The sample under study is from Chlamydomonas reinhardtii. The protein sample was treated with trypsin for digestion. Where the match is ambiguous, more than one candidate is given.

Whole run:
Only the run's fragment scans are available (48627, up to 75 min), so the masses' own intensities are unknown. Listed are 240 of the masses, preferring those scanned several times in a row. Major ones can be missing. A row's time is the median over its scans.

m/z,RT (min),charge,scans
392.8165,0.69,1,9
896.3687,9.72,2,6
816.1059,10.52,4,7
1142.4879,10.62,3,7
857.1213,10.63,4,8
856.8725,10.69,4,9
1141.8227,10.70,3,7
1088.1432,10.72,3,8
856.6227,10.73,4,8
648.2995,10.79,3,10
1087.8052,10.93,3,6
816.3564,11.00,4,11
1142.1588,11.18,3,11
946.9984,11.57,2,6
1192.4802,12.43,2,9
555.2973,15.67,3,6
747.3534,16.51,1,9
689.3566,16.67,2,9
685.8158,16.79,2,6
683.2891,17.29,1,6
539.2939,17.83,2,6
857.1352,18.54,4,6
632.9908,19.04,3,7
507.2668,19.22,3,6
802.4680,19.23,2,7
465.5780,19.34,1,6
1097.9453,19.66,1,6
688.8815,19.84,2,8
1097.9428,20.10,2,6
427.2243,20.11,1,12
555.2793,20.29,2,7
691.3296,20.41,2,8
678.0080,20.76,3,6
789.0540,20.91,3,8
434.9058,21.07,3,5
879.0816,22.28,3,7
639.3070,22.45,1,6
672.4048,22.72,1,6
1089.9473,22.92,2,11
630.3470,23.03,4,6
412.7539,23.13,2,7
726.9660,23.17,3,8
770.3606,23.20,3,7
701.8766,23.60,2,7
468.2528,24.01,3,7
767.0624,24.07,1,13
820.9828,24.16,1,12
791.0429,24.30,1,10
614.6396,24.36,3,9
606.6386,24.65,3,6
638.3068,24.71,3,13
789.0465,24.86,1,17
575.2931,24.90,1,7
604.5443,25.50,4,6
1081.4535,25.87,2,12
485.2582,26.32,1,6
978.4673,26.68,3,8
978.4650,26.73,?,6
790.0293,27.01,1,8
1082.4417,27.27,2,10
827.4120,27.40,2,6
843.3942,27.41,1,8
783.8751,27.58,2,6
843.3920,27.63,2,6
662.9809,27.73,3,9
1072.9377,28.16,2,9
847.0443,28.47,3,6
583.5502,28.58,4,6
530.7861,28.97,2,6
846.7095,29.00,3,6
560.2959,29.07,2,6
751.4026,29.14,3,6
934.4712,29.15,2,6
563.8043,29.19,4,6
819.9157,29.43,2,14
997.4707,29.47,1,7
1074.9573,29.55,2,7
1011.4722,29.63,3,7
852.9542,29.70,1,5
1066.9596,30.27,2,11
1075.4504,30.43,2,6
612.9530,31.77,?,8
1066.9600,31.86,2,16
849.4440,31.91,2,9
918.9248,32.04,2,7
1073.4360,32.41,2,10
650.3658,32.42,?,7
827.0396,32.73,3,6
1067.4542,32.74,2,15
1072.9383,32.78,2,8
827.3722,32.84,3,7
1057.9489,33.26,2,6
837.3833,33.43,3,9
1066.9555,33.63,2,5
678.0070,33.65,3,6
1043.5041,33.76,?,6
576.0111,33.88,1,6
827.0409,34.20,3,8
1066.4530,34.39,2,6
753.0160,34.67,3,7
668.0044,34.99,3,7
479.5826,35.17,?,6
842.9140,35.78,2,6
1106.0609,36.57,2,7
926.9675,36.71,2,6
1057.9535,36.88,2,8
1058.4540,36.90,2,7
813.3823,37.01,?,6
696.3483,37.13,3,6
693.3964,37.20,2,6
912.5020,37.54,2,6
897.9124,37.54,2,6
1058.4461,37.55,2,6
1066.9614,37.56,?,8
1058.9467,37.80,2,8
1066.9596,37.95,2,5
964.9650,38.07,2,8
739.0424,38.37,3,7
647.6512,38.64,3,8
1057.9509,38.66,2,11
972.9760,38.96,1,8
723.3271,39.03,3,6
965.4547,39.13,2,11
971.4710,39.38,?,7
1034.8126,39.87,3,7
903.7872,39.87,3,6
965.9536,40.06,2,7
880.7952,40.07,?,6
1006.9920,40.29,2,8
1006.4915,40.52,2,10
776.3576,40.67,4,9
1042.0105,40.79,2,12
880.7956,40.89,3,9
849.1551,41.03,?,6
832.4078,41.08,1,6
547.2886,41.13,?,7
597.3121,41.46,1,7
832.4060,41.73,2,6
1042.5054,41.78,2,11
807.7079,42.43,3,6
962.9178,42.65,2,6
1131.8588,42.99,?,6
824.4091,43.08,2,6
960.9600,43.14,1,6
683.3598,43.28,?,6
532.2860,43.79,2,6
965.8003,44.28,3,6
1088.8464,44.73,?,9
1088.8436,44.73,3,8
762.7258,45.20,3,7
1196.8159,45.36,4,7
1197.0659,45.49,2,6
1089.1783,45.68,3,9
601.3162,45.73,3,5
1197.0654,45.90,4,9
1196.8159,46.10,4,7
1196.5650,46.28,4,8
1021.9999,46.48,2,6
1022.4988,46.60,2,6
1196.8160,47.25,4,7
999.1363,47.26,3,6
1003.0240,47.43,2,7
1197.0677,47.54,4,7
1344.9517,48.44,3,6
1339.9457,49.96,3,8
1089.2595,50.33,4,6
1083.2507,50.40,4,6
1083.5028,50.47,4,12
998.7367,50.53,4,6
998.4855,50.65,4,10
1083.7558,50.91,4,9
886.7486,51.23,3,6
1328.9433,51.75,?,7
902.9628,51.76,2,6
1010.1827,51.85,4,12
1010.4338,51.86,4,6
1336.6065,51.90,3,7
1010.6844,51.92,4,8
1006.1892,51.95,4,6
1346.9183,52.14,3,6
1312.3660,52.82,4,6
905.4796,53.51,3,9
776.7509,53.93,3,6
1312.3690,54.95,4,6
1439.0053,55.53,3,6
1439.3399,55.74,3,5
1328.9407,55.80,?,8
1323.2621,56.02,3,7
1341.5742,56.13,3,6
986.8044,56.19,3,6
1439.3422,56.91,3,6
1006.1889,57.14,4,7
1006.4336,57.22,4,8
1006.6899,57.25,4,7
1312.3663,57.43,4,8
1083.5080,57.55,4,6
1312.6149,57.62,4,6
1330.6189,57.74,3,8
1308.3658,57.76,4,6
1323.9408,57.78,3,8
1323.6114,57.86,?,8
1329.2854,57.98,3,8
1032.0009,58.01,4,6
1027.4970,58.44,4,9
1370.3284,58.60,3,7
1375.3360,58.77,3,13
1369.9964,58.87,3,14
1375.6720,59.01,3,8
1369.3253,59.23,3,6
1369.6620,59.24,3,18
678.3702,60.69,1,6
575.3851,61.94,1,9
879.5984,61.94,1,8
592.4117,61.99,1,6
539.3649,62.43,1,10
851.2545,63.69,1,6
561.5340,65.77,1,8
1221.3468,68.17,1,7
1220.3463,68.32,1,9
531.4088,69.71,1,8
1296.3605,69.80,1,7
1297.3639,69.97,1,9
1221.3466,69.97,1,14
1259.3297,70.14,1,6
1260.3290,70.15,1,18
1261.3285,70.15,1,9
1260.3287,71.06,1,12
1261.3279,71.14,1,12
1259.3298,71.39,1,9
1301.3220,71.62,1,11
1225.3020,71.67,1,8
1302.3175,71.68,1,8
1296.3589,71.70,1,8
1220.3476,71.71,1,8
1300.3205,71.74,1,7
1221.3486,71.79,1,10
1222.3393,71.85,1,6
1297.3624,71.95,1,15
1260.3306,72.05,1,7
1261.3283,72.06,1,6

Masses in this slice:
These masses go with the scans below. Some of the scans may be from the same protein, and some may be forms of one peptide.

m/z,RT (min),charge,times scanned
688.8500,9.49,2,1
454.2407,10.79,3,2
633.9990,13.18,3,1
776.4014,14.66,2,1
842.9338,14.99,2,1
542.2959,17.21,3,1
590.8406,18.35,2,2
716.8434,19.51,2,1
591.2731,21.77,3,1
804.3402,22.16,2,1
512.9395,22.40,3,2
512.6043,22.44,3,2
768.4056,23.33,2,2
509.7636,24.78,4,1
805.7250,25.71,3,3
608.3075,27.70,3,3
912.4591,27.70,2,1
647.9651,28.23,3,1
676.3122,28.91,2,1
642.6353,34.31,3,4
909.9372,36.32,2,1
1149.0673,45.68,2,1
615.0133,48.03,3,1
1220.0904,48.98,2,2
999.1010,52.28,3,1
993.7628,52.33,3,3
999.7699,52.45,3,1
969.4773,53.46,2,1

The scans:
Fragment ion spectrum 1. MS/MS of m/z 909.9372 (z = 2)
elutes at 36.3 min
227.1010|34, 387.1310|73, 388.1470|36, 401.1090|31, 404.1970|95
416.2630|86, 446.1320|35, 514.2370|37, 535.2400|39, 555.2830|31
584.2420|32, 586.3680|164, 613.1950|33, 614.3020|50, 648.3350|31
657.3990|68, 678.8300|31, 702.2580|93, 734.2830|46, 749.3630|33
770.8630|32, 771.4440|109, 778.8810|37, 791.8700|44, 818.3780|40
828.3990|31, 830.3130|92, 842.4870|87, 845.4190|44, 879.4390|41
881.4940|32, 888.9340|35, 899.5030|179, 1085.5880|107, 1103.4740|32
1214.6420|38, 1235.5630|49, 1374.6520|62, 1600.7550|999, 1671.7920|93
Matched peaks: y4 = 416.2630 | y6 = 586.3680 | y7 = 657.3990 | y8 = 771.4440 | y9 = 842.4870 | y10 = 899.5030 | y11 = 1085.5880 | y12 = 1214.6420 | y13 = 1374.6520 | y15 = 1600.7550 | y16 = 1671.7920 | b6 = 734.2830 | y13-H2O++ = 678.8300 | y15-H2O++ = 791.8700 | int. PE = 227.1010 | int. PEC(+57.02) = 387.1310 | int. PEC(+57.02)EW = 702.2580
Match: FAPEC(+57.02)EWGANAGLAVAR (almost certain, 99%)
From: Cytochrome c peroxidase, mitochondrial (CHLRE_09g401886v5, A0A2K3DF40)

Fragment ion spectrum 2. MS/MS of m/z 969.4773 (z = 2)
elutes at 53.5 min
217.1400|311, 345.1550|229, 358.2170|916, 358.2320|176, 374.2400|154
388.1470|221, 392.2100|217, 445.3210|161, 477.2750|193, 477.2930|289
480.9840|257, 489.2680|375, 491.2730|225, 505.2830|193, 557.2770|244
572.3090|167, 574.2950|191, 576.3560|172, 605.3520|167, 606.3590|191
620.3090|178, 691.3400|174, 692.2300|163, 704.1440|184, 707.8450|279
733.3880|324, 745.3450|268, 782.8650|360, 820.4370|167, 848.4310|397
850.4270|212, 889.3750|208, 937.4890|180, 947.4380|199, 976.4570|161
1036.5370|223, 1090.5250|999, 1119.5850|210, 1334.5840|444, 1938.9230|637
Matched peaks: y5 = 574.2950 | y10 = 1090.5250 | y12 = 1334.5840 | b3 = 358.2170 | b4 = 505.2830 | b6 = 733.3880 | b7 = 848.4310 | y5-NH3 = 557.2770 | y9-NH3 = 976.4570 | a2 = 217.1400 | int. LLF = 374.2400 | int. NSAD = 388.1470 | int. LFVE = 489.2680
Match: MLLFVEDPFNSADNVAR (highly likely, 90%)
From: Poly(A) RNA polymerase mitochondrial-like central palm domain-containing protein (CHLRE_06g280420v5, A0A2K3DPK8)

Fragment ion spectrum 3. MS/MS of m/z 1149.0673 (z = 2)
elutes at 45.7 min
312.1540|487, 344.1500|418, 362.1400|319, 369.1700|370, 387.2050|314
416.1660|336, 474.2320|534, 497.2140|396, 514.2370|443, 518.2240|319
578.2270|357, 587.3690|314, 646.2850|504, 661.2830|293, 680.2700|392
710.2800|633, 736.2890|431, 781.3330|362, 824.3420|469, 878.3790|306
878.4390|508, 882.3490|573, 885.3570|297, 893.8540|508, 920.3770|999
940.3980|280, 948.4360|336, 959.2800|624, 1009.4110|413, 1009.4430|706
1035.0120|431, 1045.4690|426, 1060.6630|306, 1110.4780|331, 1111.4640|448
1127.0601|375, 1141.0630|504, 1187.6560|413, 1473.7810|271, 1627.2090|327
Matched peaks: y3 = 387.2050 | y4 = 474.2320 | y7 = 878.4390 | y10 = 1187.6560 | y13 = 1473.7810 | y18++ = 1035.0120 | b6 = 661.2830 | b7 = 824.3420 | b9 = 1009.4430 | b10 = 1110.4780 | b3-H2O = 312.1540 | b5-H2O = 514.2370 | b8-H2O = 920.3770
Match: EVTMAEYNATPLVYLQSPDR (highly likely, 90%)
From: Uncharacterized protein (CHLRE_12g499800v5, A0A2K3D3A4)

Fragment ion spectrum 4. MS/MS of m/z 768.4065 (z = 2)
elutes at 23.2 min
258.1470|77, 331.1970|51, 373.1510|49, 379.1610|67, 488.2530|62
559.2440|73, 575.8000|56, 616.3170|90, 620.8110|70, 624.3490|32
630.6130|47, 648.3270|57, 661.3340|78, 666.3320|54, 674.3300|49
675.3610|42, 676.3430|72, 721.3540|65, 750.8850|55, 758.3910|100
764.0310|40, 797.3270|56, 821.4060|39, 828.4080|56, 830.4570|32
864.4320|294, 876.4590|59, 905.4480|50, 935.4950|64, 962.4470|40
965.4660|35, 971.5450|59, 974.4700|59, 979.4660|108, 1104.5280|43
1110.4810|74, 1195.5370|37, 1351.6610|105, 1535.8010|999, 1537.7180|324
Matched peaks: y6 = 666.3320 | y8 = 864.4320 | y9 = 979.4660 | y10 = 1110.4810 | y12 = 1351.6610 | y12++ = 676.3430 | y3-H2O = 331.1970 | y6-H2O = 648.3270 | y9-NH3 = 962.4470 | parent = 1535.8010 | int. LKMD = 488.2530
Match: ALLKMDPTTSETTK (highly likely, 90%)
From: F-ATPase gamma subunit (CHLRE_15g635850v5, A0A2K3CWG2)

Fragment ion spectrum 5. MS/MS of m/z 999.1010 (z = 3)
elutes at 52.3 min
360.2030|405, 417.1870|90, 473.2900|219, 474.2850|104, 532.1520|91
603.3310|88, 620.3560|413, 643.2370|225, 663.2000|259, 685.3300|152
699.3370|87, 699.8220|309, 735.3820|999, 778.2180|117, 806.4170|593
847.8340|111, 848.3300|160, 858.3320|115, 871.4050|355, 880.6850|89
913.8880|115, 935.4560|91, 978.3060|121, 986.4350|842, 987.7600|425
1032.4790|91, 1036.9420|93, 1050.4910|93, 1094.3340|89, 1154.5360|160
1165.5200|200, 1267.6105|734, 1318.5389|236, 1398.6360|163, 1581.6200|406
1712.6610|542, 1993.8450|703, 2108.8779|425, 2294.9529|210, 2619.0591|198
Matched peaks: y3 = 360.2030 | y4 = 473.2900 | y5 = 620.3560 | y6 = 735.3820 | y7 = 806.4170 | y8 = 935.4560 | y9 = 1050.4910 | y10 = 1165.5200 | y14 = 1581.6200 | b6 = 685.3300 | b7 = 871.4050 | b8 = 986.4350 | b10 = 1154.5360 | b11 = 1267.6105 | y5-NH3 = 603.3310 | y9-H2O = 1032.4790 | int. PDEWD = 643.2370
Match: VLMPDEWDPALM(+15.99)GDDEDDEADFINAR (almost certain, 99%)
From: Nucleoside diphosphate kinase 6 (CHLRE_16g654300v5, Q69B19)

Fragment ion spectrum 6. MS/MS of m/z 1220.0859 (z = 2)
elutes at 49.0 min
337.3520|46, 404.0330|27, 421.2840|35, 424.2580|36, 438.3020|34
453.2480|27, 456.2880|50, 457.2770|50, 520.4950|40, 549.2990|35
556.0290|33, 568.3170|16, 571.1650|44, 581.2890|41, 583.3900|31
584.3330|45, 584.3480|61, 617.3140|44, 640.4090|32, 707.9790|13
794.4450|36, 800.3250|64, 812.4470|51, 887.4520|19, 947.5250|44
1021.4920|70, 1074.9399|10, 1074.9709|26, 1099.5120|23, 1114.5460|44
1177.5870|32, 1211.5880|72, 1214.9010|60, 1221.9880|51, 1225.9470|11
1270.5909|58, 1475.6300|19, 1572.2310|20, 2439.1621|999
Matched peaks: y5 = 583.3900 | y6 = 640.4090 | y9 = 947.5250 | y11 = 1177.5870 | b6 = 584.3330 | b8 = 812.4470 | b11 = 1099.5120 | b5-H2O = 453.2480 | b8-H2O = 794.4450 | parent = 2439.1621
Match: QSIAALLDDGDYDDGSYGPVLVR (highly likely, 90%)
From: Cytochrome c peroxidase, mitochondrial (CHLRE_09g401886v5, A0A2K3DF40)

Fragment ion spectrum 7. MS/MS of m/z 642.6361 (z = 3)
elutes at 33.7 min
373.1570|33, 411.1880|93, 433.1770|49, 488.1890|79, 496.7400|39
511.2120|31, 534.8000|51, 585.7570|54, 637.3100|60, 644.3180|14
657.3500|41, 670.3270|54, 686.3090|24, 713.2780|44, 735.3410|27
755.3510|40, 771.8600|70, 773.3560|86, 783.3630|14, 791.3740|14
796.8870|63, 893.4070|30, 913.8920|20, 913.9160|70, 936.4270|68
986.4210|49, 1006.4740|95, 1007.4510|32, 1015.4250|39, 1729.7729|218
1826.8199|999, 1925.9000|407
Matched peaks: y5 = 657.3500 | y8 = 1006.4740 | y11++ = 670.3270 | y15 = 1729.7729 | y16 = 1826.8199 | y16++ = 913.9160 | b7 = 686.3090 | b8 = 783.3630 | y6-NH3 = 755.3510 | parent = 1925.9000 | int. PGMS = 373.1570 | int. MSDV = 433.1770
Match: VPGMSDVPHAYDELMHK (highly likely, 90%)
From: Uncharacterized protein (CHLRE_12g499800v5, A0A2K3D3A4)

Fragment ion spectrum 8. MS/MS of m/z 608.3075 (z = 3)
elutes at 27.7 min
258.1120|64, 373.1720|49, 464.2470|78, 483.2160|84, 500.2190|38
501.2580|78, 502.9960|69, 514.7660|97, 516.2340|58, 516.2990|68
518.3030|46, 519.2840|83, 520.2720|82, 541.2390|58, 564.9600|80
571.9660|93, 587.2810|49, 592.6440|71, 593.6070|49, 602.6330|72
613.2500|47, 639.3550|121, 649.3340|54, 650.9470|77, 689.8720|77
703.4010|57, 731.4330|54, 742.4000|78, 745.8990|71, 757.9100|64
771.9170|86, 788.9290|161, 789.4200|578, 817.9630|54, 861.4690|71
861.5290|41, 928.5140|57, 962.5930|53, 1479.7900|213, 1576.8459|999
Matched peaks: y5 = 519.2840 | y7 = 731.4330 | y12++ = 639.3550 | y13++ = 689.8720 | y14 = 1479.7900 | y15 = 1576.8459 | y15++ = 788.9290 | parent-NH3+++ = 602.6330 | int. SIGD = 373.1720 | int. PTTSE = 516.2340
Match: MDPTTSETTKLVSIGDK (highly likely, 90%)
From: F-ATPase gamma subunit (CHLRE_15g635850v5, A0A2K3CWG2)

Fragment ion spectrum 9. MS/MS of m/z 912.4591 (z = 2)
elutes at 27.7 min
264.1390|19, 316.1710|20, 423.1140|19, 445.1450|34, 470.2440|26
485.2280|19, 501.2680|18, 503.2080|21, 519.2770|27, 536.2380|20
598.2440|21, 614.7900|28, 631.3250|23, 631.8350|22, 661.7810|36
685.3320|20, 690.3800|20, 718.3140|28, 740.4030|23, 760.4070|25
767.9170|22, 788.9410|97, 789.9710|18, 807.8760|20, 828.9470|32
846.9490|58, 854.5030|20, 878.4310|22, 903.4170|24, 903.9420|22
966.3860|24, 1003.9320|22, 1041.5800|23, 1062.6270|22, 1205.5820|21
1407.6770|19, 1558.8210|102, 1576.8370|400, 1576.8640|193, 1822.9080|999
Matched peaks: y5 = 519.2770 | y14++ = 740.4030 | y15 = 1576.8370 | b11 = 1205.5820 | y5-H2O = 501.2680 | y15-H2O = 1558.8210 | parent = 1822.9080
Match: MDPTTSETTKLVSIGDK at M+1 (more likely than not, 70%)
From: F-ATPase gamma subunit (CHLRE_15g635850v5, A0A2K3CWG2), if the peptide is right

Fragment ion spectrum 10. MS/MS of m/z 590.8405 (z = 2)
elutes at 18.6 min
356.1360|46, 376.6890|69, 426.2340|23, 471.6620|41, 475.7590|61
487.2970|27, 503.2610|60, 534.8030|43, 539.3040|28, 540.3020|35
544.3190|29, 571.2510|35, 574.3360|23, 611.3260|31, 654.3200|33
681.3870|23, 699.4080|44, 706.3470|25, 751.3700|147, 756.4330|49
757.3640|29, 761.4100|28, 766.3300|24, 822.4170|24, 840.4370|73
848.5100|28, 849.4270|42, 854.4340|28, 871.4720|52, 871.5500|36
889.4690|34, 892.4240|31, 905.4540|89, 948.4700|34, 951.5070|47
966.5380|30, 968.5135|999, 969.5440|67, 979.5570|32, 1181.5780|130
Matched peaks: y6 = 699.4080 | y7 = 756.4330 | y8 = 871.4720 | y9 = 968.5135 | b8 = 848.5100 | y8-NH3 = 854.4340 | y9-NH3 = 951.5070 | y9-H2O++ = 475.7590
Match: IVPDGRLPDAK (highly likely, 95%)
From: Cytochrome c peroxidase, mitochondrial (CHLRE_09g401886v5, A0A2K3DF40)

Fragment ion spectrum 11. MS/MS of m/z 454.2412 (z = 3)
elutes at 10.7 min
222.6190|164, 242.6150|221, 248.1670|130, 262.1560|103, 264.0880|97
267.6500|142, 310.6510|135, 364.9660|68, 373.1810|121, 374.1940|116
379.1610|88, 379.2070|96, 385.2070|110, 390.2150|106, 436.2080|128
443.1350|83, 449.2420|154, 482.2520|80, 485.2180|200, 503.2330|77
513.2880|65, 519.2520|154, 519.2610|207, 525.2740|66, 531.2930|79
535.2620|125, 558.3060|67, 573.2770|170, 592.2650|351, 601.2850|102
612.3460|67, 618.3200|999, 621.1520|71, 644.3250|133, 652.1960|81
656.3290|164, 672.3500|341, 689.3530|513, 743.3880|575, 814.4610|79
Matched peaks: y2 = 262.1560 | y3 = 390.2150 | y4 = 519.2520 | y5 = 618.3200 | y6 = 689.3530 | b5 = 573.2770 | b6 = 672.3500 | b7 = 743.3880 | y3-NH3 = 373.1810 | y5-NH3 = 601.2850
Match: MKNAQVAVEQSR (almost certain, 99%)
From: F-ATPase gamma subunit (CHLRE_15g635850v5, A0A2K3CWG2)

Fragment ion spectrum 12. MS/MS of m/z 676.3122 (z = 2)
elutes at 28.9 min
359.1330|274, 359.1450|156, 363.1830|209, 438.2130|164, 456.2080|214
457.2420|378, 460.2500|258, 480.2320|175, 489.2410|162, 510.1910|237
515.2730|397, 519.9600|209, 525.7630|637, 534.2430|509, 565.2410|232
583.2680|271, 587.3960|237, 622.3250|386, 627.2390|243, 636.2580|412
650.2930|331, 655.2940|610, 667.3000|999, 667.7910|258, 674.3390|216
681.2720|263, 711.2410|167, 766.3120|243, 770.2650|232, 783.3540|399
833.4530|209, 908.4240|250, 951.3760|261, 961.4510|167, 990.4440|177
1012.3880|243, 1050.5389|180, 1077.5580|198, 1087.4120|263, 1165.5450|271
Matched peaks: y3 = 363.1830 | y5 = 655.2940 | y6 = 783.3540 | y9++ = 525.7630 | y10 = 1165.5450 | y10++ = 583.2680 | b3 = 359.1330 | y6-NH3 = 766.3120 | parent-H2O++ = 667.3000 | parent-NH3++ = 667.7910
Match: WDGPLQYEDTK (almost certain, 98%)
From: Cytochrome c peroxidase, mitochondrial (CHLRE_09g401886v5, A0A2K3DF40)

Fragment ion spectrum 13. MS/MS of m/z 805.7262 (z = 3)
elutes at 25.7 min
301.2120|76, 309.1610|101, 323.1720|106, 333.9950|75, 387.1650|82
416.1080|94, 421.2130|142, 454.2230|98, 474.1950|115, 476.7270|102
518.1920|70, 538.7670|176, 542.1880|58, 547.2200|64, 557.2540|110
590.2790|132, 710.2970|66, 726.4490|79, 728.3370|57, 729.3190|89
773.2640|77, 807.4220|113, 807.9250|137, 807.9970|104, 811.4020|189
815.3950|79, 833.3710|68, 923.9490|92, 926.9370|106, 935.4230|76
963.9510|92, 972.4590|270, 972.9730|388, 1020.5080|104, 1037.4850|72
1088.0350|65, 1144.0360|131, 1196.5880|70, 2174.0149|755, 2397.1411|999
Matched peaks: y6 = 728.3370 | y7++ = 421.2130 | y16++ = 923.9490 | y17++ = 972.4590 | y19 = 2174.0149 | y20++ = 1144.0360 | y8-H2O++ = 476.7270 | y17-NH3++ = 963.9510 | b4-H2O = 454.2230
Match: QLTEPSGNRLDAYEIEASHER (highly likely, 90%)
From: F-ATPase gamma subunit (CHLRE_15g635850v5, A0A2K3CWG2)

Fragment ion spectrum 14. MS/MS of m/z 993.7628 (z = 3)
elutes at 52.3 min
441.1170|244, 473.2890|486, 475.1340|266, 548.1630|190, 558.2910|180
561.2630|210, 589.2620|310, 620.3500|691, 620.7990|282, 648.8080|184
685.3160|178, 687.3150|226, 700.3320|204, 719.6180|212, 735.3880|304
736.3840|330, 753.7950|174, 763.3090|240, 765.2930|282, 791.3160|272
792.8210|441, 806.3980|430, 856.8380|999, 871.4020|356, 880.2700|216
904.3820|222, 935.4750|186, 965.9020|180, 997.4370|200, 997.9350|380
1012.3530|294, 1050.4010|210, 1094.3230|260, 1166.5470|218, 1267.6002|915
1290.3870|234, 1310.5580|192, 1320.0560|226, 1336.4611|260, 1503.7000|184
Against scan 5, the neutral mass is about 16.01 Da lighter. Shared peaks include scan 5's b6, b7, b11, y4, y5, y6 and y8.
Matched peaks: y4 = 473.2890 | y5 = 620.3500 | y6 = 735.3880 | y8 = 935.4750 | y14++ = 791.3160 | y15++ = 856.8380 | y18++ = 997.4370 | b6 = 685.3160 | b7 = 871.4020 | b11 = 1267.6002 | y13-H2O++ = 753.7950 | y16-H2O++ = 904.3820 | int. DDED = 475.1340 | y18++ iso1 = 997.9350
Match: VLMPDEWDPALMGDDEDDEADFINAR (highly likely, 90%)
From: Nucleoside diphosphate kinase 6 (CHLRE_16g654300v5, Q69B19)

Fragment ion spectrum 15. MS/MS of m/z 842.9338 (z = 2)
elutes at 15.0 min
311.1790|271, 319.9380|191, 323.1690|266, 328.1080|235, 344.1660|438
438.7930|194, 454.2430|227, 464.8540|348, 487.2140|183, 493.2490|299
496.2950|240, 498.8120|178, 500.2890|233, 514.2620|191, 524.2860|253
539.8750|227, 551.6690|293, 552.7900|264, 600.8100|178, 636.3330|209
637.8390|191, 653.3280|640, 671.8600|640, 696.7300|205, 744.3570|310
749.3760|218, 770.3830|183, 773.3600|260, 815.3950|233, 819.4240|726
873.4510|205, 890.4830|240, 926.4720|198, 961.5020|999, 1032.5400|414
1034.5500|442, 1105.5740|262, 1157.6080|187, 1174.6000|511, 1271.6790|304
Matched peaks: y8 = 819.4240 | y10 = 961.5020 | y11 = 1032.5400 | y13 = 1174.6000 | y14 = 1271.6790 | y14++ = 636.3330 | y15++ = 671.8600 | b8 = 653.3280 | y9-NH3 = 873.4510 | y13-NH3 = 1157.6080 | b6-H2O = 493.2490
Match: AAAEAPAAAAAAASKDEAK (highly likely, 90%)
From: Cytochrome c peroxidase, mitochondrial (CHLRE_09g401886v5, A0A2K3DF40)

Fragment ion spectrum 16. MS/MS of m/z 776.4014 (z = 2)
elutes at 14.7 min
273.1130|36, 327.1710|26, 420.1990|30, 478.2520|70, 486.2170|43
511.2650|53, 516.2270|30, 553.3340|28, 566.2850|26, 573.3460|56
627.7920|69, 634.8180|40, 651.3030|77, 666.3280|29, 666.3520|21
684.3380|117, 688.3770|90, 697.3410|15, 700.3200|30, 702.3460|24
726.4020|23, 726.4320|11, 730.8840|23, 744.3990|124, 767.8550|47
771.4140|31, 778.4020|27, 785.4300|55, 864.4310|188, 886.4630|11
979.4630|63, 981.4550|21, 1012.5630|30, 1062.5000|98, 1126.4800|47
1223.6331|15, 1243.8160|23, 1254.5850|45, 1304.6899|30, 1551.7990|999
Compared with scan 4, the neutral mass is about 15.99 Da heavier. Shared peaks include that scan's y6, y8 and y9. Shifted by that mass, divided by the ion's charge: scan 4's y10 to 1126.4800, y12++ to 684.3380.
Matched peaks: y4 = 478.2520 | y6 = 666.3280 | y8 = 864.4310 | y9 = 979.4630 | y10 = 1126.4800 | y11 = 1254.5850 | y11++ = 627.7920 | y12++ = 684.3380 | b5 = 573.3460 | b6 = 688.3770 | b7 = 785.4300 | b8 = 886.4630 | y10-CH4SO = 1062.5000 | parent-CH4SO++ = 744.3990 | parent = 1551.7990 | int. PTTSE = 516.2270
Match: ALLKM(+15.99)DPTTSETTK (almost certain, 99%)
From: F-ATPase gamma subunit (CHLRE_15g635850v5, A0A2K3CWG2)

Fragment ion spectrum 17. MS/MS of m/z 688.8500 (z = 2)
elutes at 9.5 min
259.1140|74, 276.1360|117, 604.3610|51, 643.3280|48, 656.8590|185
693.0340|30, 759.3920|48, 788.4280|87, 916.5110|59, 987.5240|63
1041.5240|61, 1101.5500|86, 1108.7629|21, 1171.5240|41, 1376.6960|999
Matched peaks: y7 = 788.4280 | y9 = 987.5240 | y10 = 1101.5500 | b2 = 276.1360 | b7 = 759.3920 | b2-NH3 = 259.1140 | parent = 1376.6960
Match: M(+15.99)KNAQVAVEQSR (highly likely, 90%)
From: F-ATPase gamma subunit (CHLRE_15g635850v5, A0A2K3CWG2)

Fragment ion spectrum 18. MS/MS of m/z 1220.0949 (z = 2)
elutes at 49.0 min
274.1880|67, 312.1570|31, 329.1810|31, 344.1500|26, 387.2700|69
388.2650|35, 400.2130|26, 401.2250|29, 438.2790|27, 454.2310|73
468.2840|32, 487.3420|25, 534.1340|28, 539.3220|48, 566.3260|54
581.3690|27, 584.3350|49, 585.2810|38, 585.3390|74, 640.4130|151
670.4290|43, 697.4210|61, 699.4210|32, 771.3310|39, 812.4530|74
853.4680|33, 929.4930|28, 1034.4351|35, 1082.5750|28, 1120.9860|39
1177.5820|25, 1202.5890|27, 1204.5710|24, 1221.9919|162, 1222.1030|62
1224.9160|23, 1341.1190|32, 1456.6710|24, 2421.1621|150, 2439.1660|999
Same precursor as scan 6 and at about the same time. Recurring here: scan 6's b6, b8, y6 and y11.
Matched peaks: y2 = 274.1880 | y3 = 387.2700 | y6 = 640.4130 | y11 = 1177.5820 | b3 = 329.1810 | b4 = 400.2130 | b6 = 584.3350 | b7 = 697.4210 | b8 = 812.4530 | b3-NH3 = 312.1570 | b5-NH3 = 454.2310 | b6-H2O = 566.3260 | parent = 2439.1660
Match: QSIAALLDDGDYDDGSYGPVLVR (highly likely, 90%)
From: Cytochrome c peroxidase, mitochondrial (CHLRE_09g401886v5, A0A2K3DF40)

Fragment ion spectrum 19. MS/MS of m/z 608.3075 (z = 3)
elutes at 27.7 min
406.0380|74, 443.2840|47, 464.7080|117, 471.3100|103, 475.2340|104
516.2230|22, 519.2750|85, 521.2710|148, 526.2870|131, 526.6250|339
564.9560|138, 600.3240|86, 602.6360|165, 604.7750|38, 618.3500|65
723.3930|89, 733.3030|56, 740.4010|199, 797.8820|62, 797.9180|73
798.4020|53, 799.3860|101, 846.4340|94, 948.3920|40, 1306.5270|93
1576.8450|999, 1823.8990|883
Matched peaks: y5 = 519.2750 | y6 = 618.3500 | y14++ = 740.4010 | y15 = 1576.8450 | y15+++ = 526.2870 | y16++ = 846.4340 | y6-H2O = 600.3240 | parent-NH3+++ = 602.6360
Match: MDPTTSETTKLVSIGDK (highly likely, 90%)
From: F-ATPase gamma subunit (CHLRE_15g635850v5, A0A2K3CWG2)

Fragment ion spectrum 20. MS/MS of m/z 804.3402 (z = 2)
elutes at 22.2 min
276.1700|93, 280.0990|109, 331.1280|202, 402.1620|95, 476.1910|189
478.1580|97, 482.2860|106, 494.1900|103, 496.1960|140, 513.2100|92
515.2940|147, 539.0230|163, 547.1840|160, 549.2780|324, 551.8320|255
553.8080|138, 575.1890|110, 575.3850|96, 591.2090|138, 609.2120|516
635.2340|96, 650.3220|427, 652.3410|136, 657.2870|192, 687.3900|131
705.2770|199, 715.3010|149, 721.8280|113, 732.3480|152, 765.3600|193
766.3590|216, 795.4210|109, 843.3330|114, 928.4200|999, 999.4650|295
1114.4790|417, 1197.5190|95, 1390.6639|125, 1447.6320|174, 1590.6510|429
Matched peaks: y2 = 276.1700 | y4 = 549.2780 | y5 = 650.3220 | y6 = 765.3600 | y7 = 928.4200 | y8 = 999.4650 | y9 = 1114.4790 | b4 = 494.1900 | b5 = 609.2120 | y10-H2O = 1197.5190 | b5-H2O = 591.2090 | int. DNT = 331.1280 | int. NTDA = 402.1620
Match: YDNTDAYDTLC(+57.02)TR (almost certain, 99%)
From: Uncharacterized protein (CHLRE_17g699950v5, A0A2K3CNV9)

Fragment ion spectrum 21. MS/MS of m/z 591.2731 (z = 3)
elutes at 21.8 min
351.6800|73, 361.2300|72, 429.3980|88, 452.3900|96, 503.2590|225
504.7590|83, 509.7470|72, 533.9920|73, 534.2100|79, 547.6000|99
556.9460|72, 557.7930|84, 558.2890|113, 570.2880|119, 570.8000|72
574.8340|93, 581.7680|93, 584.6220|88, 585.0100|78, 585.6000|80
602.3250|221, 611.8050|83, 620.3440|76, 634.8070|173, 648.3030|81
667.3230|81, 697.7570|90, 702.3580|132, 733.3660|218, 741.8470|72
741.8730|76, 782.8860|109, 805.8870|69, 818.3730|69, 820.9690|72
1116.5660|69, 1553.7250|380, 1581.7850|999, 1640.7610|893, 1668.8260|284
Matched peaks: y12++ = 611.8050 | y14++ = 741.8470 | y15 = 1553.7250 | y16 = 1640.7610 | y13-H2O++ = 667.3230 | parent-NH3+++ = 585.6000
Match: MSAMENSTKSAGEMLGK (about even, 45%)
From: F-ATPase gamma subunit (CHLRE_15g635850v5, A0A2K3CWG2), if the peptide is right

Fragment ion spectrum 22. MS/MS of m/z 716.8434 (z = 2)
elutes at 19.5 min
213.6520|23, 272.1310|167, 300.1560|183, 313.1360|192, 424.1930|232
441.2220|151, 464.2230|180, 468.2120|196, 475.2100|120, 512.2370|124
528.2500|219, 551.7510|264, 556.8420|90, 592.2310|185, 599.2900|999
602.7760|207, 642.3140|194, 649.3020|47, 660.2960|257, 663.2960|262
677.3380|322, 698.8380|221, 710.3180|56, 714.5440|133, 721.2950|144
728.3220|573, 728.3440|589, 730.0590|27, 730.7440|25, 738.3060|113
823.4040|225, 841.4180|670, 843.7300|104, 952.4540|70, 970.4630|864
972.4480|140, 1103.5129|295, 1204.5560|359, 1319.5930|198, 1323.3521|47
Matched peaks: y3 = 441.2220 | y4 = 528.2500 | y5 = 599.2900 | y6 = 728.3220 | y7 = 841.4180 | y8 = 970.4630 | y10 = 1204.5560 | y10++ = 602.7760 | y11 = 1319.5930 | y11++ = 660.2960 | b3 = 300.1560 | y3-NH3 = 424.1930 | y6-H2O = 710.3180 | y7-H2O = 823.4040 | y8-H2O = 952.4540
Match: LDAYEIEASHER (almost certain, 99%)
From: F-ATPase gamma subunit (CHLRE_15g635850v5, A0A2K3CWG2)

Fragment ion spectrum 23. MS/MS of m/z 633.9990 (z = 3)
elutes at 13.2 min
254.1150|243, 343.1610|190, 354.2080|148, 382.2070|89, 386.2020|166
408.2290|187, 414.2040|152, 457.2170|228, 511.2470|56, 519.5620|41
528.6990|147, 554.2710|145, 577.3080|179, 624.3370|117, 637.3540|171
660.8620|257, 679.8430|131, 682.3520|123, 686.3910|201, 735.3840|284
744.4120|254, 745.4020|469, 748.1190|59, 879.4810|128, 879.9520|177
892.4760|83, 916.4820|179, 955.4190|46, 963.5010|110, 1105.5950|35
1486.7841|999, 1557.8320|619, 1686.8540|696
Matched peaks: y8 = 892.4760 | y9 = 963.5010 | y11 = 1105.5950 | y13++ = 624.3370 | y16 = 1486.7841 | y17 = 1557.8320 | y18 = 1686.8540 | b4 = 343.1610 | b5 = 414.2040 | b6 = 511.2470 | y16-NH3++ = 735.3840 | a5 = 386.2020 | int. PAAAA = 382.2070
Match: AAAEAPAAAAAAASKDEAKSK (highly likely, 90%)
From: Cytochrome c peroxidase, mitochondrial (CHLRE_09g401886v5, A0A2K3DF40)

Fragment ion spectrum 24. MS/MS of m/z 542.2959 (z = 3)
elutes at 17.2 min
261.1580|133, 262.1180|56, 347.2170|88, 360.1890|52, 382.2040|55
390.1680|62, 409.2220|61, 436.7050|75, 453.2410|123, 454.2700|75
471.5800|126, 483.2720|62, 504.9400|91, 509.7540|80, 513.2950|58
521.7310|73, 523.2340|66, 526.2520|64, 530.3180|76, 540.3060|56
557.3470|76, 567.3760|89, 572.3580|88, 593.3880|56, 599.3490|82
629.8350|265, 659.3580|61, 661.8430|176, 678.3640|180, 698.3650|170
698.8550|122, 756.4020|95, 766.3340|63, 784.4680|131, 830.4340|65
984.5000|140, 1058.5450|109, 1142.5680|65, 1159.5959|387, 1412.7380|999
Matched peaks: y3 = 261.1580 | y6 = 557.3470 | y9 = 784.4680 | y11 = 1058.5450 | y12 = 1159.5959 | y13++ = 629.8350 | y14++ = 678.3640 | y15 = 1412.7380 | y16++ = 756.4020 | y6-NH3 = 540.3060 | y12-NH3 = 1142.5680 | y15-NH3++ = 698.3650
Match: IVGPVTNC(+57.02)GAVKPAGGK (almost certain, 99%)
From: Transmembrane protein (CHLRE_13g606150v5, A8JAY7)

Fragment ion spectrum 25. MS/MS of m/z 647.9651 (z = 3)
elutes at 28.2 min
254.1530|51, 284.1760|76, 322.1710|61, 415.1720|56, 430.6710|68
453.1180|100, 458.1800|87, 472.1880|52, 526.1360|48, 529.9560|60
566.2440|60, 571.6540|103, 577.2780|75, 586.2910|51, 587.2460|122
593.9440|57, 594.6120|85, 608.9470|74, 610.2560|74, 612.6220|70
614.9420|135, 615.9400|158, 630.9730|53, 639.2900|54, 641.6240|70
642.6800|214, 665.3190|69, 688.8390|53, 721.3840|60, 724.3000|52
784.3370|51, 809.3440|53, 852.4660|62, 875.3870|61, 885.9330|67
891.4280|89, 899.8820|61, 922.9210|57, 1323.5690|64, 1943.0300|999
Matched peaks: y2 = 284.1760 | y16+++ = 614.9420 | b3 = 254.1530 | b6 = 587.2460
Match: VPGMSDVPHAYDELM(+15.99)HK (about even, 55%)
From: Uncharacterized protein (CHLRE_12g499800v5, A0A2K3D3A4), if the peptide is right

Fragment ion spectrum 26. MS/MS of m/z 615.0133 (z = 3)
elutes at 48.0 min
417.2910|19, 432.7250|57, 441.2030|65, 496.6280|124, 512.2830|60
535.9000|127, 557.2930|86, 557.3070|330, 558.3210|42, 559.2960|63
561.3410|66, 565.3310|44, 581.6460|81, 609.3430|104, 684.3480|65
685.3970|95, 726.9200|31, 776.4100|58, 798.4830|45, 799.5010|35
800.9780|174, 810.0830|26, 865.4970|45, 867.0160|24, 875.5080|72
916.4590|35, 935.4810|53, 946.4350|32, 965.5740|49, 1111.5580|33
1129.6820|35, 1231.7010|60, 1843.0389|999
Matched peaks: y5 = 557.3070 | y6 = 685.3970 | y7 = 798.4830 | y10 = 1129.6820 | y10++ = 565.3310 | y13+++ = 496.6280 | y14++ = 800.9780 | y15++ = 865.4970 | y9-NH3 = 965.5740 | b14-H2O++ = 776.4100 | parent-NH3+++ = 609.3430 | parent = 1843.0389
Match: (+42.01)-AELEKTFALIKPDAVR (highly likely, 90%)
From: Nucleoside diphosphate kinase 6 (CHLRE_16g654300v5, Q69B19)

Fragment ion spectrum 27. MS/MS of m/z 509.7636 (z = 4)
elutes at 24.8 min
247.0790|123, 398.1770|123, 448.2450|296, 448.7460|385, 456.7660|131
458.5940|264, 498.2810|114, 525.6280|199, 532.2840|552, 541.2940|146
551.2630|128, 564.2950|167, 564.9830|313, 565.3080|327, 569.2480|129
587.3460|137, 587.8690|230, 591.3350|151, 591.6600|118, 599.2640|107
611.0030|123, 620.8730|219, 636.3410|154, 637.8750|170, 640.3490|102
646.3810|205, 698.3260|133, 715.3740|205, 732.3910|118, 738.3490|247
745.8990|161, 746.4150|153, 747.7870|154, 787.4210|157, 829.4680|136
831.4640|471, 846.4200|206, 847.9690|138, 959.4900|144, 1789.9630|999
Relative to scan 19, the neutral mass is about 213.12 Da heavier. Shifted by that mass: that scan's y5 to 732.3910 (y7 here), y6 to 831.4640 (y8 here), y15 to 1789.9630 (y17 here).
Matched peaks: y5 = 532.2840 | y7 = 732.3910 | y8 = 831.4640 | y11++ = 587.3460 | y12++ = 637.8750 | y14++ = 745.8990 | y16+++ = 564.9830 | y17 = 1789.9630 | y17++++ = 448.2450 | b2 = 247.0790 | y7-NH3 = 715.3740 | y15-H2O++ = 787.4210
Match: MDPTTSETTKLVSIGDKGR (highly likely, 90%)
From: F-ATPase gamma subunit (CHLRE_15g635850v5, A0A2K3CWG2)

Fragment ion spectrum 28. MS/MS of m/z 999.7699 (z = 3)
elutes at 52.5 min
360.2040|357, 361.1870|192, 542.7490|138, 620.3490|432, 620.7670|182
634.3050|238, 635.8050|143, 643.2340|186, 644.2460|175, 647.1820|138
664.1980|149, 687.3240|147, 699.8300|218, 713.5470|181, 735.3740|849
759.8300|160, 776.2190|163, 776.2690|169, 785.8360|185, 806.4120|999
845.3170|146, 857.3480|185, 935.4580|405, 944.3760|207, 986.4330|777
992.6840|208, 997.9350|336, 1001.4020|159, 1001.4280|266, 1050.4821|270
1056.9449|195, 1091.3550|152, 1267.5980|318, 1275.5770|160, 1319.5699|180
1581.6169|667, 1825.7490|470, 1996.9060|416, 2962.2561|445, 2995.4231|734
Matched peaks: y3 = 360.2040 | y5 = 620.3490 | y6 = 735.3740 | y7 = 806.4120 | y8 = 935.4580 | y9 = 1050.4821 | y14 = 1581.6169 | b8 = 986.4330 | b11 = 1267.5980 | int. PDEWD = 643.2340
Match: VLMPDEWDPALM(+15.99)GDDEDDEADFINAR at M+2 (highly likely, 90%)
From: Nucleoside diphosphate kinase 6 (CHLRE_16g654300v5, Q69B19)

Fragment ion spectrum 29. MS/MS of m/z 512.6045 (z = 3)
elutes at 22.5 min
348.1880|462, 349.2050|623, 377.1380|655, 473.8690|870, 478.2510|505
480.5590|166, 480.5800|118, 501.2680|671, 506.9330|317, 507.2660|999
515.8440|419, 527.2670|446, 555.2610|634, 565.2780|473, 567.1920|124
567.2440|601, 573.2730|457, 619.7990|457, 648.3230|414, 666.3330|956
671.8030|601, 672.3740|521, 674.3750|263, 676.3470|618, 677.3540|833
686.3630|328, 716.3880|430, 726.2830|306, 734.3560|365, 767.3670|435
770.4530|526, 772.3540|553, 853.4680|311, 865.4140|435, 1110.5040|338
Same neutral mass as scan 4, at another charge. Recurring here: that scan's y6, y10 and y12++.
Matched peaks: y3 = 349.2050 | y4 = 478.2510 | y5 = 565.2780 | y6 = 666.3330 | y7 = 767.3670 | y10 = 1110.5040 | y11++ = 619.7990 | y12++ = 676.3470 | b6 = 672.3740 | y6-H2O = 648.3230 | parent-NH3+++ = 506.9330
Match: ALLKMDPTTSETTK (almost certain, 99%)
From: F-ATPase gamma subunit (CHLRE_15g635850v5, A0A2K3CWG2)

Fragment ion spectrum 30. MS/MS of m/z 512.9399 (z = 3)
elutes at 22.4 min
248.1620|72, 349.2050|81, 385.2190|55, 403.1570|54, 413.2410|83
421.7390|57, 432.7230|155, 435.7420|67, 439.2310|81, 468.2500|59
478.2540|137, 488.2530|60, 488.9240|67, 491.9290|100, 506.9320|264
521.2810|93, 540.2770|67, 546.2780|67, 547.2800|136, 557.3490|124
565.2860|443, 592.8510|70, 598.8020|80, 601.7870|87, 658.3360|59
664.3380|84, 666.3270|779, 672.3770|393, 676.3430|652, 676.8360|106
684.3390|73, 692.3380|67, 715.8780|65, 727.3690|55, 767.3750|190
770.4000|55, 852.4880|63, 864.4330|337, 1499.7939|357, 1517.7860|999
Matched peaks: y2 = 248.1620 | y3 = 349.2050 | y4 = 478.2540 | y5 = 565.2860 | y6 = 666.3270 | y7 = 767.3750 | y8 = 864.4330 | y8++ = 432.7230 | y12++ = 676.3430 | y13+++ = 488.9240 | b5 = 557.3490 | b6 = 672.3770 | b7++ = 385.2190 | b8++ = 435.7420 | y5-H2O = 547.2800 | parent-NH3+++ = 506.9320 | int. LKMD = 488.2530
Match: ALLKMDPTTSETTK at M+1 (almost certain, 99%)
From: F-ATPase gamma subunit (CHLRE_15g635850v5, A0A2K3CWG2)

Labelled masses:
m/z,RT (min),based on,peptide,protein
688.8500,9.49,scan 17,M(+15.99)KNAQVAVEQSR,F-ATPase gamma subunit (A0A2K3CWG2)
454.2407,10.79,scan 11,MKNAQVAVEQSR,F-ATPase gamma subunit (A0A2K3CWG2)
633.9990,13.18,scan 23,AAAEAPAAAAAAASKDEAKSK,"Cytochrome c peroxidase, mitochondrial (A0A2K3DF40)"
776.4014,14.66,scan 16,ALLKM(+15.99)DPTTSETTK,F-ATPase gamma subunit (A0A2K3CWG2)
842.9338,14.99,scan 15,AAAEAPAAAAAAASKDEAK,"Cytochrome c peroxidase, mitochondrial (A0A2K3DF40)"
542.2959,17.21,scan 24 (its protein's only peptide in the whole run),IVGPVTNC(+57.02)GAVKPAGGK,Transmembrane protein (A8JAY7) (rests on one peptide)
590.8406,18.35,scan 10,IVPDGRLPDAK,"Cytochrome c peroxidase, mitochondrial (A0A2K3DF40)"
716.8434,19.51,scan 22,LDAYEIEASHER,F-ATPase gamma subunit (A0A2K3CWG2)
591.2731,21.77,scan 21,MSAMENSTKSAGEMLGK (only a guess),"F-ATPase gamma subunit (A0A2K3CWG2), if the peptide is right"
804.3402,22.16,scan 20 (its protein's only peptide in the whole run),YDNTDAYDTLC(+57.02)TR,Uncharacterized protein (A0A2K3CNV9) (rests on one peptide)
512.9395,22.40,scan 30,ALLKMDPTTSETTK at M+1,F-ATPase gamma subunit (A0A2K3CWG2)
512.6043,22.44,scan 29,ALLKMDPTTSETTK,F-ATPase gamma subunit (A0A2K3CWG2)
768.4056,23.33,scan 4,ALLKMDPTTSETTK,F-ATPase gamma subunit (A0A2K3CWG2)
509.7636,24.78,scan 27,MDPTTSETTKLVSIGDKGR,F-ATPase gamma subunit (A0A2K3CWG2)
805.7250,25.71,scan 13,QLTEPSGNRLDAYEIEASHER,F-ATPase gamma subunit (A0A2K3CWG2)
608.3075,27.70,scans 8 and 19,MDPTTSETTKLVSIGDK,F-ATPase gamma subunit (A0A2K3CWG2)
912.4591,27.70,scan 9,MDPTTSETTKLVSIGDK at M+1 (uncertain),"F-ATPase gamma subunit (A0A2K3CWG2), if the peptide is right"
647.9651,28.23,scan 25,VPGMSDVPHAYDELM(+15.99)HK (uncertain),"Uncharacterized protein (A0A2K3D3A4), if the peptide is right"
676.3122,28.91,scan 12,WDGPLQYEDTK,"Cytochrome c peroxidase, mitochondrial (A0A2K3DF40)"
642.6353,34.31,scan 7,VPGMSDVPHAYDELMHK,Uncharacterized protein (A0A2K3D3A4)
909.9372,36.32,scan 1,FAPEC(+57.02)EWGANAGLAVAR,"Cytochrome c peroxidase, mitochondrial (A0A2K3DF40)"
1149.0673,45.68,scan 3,EVTMAEYNATPLVYLQSPDR,Uncharacterized protein (A0A2K3D3A4)
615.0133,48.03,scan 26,(+42.01)-AELEKTFALIKPDAVR,Nucleoside diphosphate kinase 6 (Q69B19)
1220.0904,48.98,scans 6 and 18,QSIAALLDDGDYDDGSYGPVLVR,"Cytochrome c peroxidase, mitochondrial (A0A2K3DF40)"
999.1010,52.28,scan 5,VLMPDEWDPALM(+15.99)GDDEDDEADFINAR,Nucleoside diphosphate kinase 6 (Q69B19)
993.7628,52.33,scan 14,VLMPDEWDPALMGDDEDDEADFINAR,Nucleoside diphosphate kinase 6 (Q69B19)
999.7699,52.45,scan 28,VLMPDEWDPALM(+15.99)GDDEDDEADFINAR at M+2,Nucleoside diphosphate kinase 6 (Q69B19)
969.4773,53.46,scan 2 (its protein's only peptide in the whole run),MLLFVEDPFNSADNVAR,Poly(A) RNA polymerase mitochondrial-like central palm domain-containing protein (A0A2K3DPK8) (rests on one peptide)

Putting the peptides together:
- Scans 1, 6, 10, 12, 15, 18 and 23: 6 peptides of Cytochrome c peroxidase, mitochondrial (CHLRE_09g401886v5, A0A2K3DF40). These scans cover residues 40-60, 115-137, 162-178, 228-238 and 306-316 of its 372 residues.
- Scans 3 and 7: 2 peptides of Uncharacterized protein (CHLRE_12g499800v5, A0A2K3D3A4). These scans cover residues 41-60 and 68-84 of its 95 residues. Scan 25 may belong here too.
- Scans 4, 8, 11, 13, 16, 17, 19, 22, 27, 29 and 30: 6 peptides of F-ATPase gamma subunit (CHLRE_15g635850v5, A0A2K3CWG2). These scans cover residues 75-86, 132-154 and 226-246 of its 343 residues. Scans 9 and 21 may belong here too.
- Scans 5, 14, 26 and 28: 2 peptides of Nucleoside diphosphate kinase 6 (CHLRE_16g654300v5, Q69B19). These scans cover residues 2-17 and 202-227 of its 586 residues.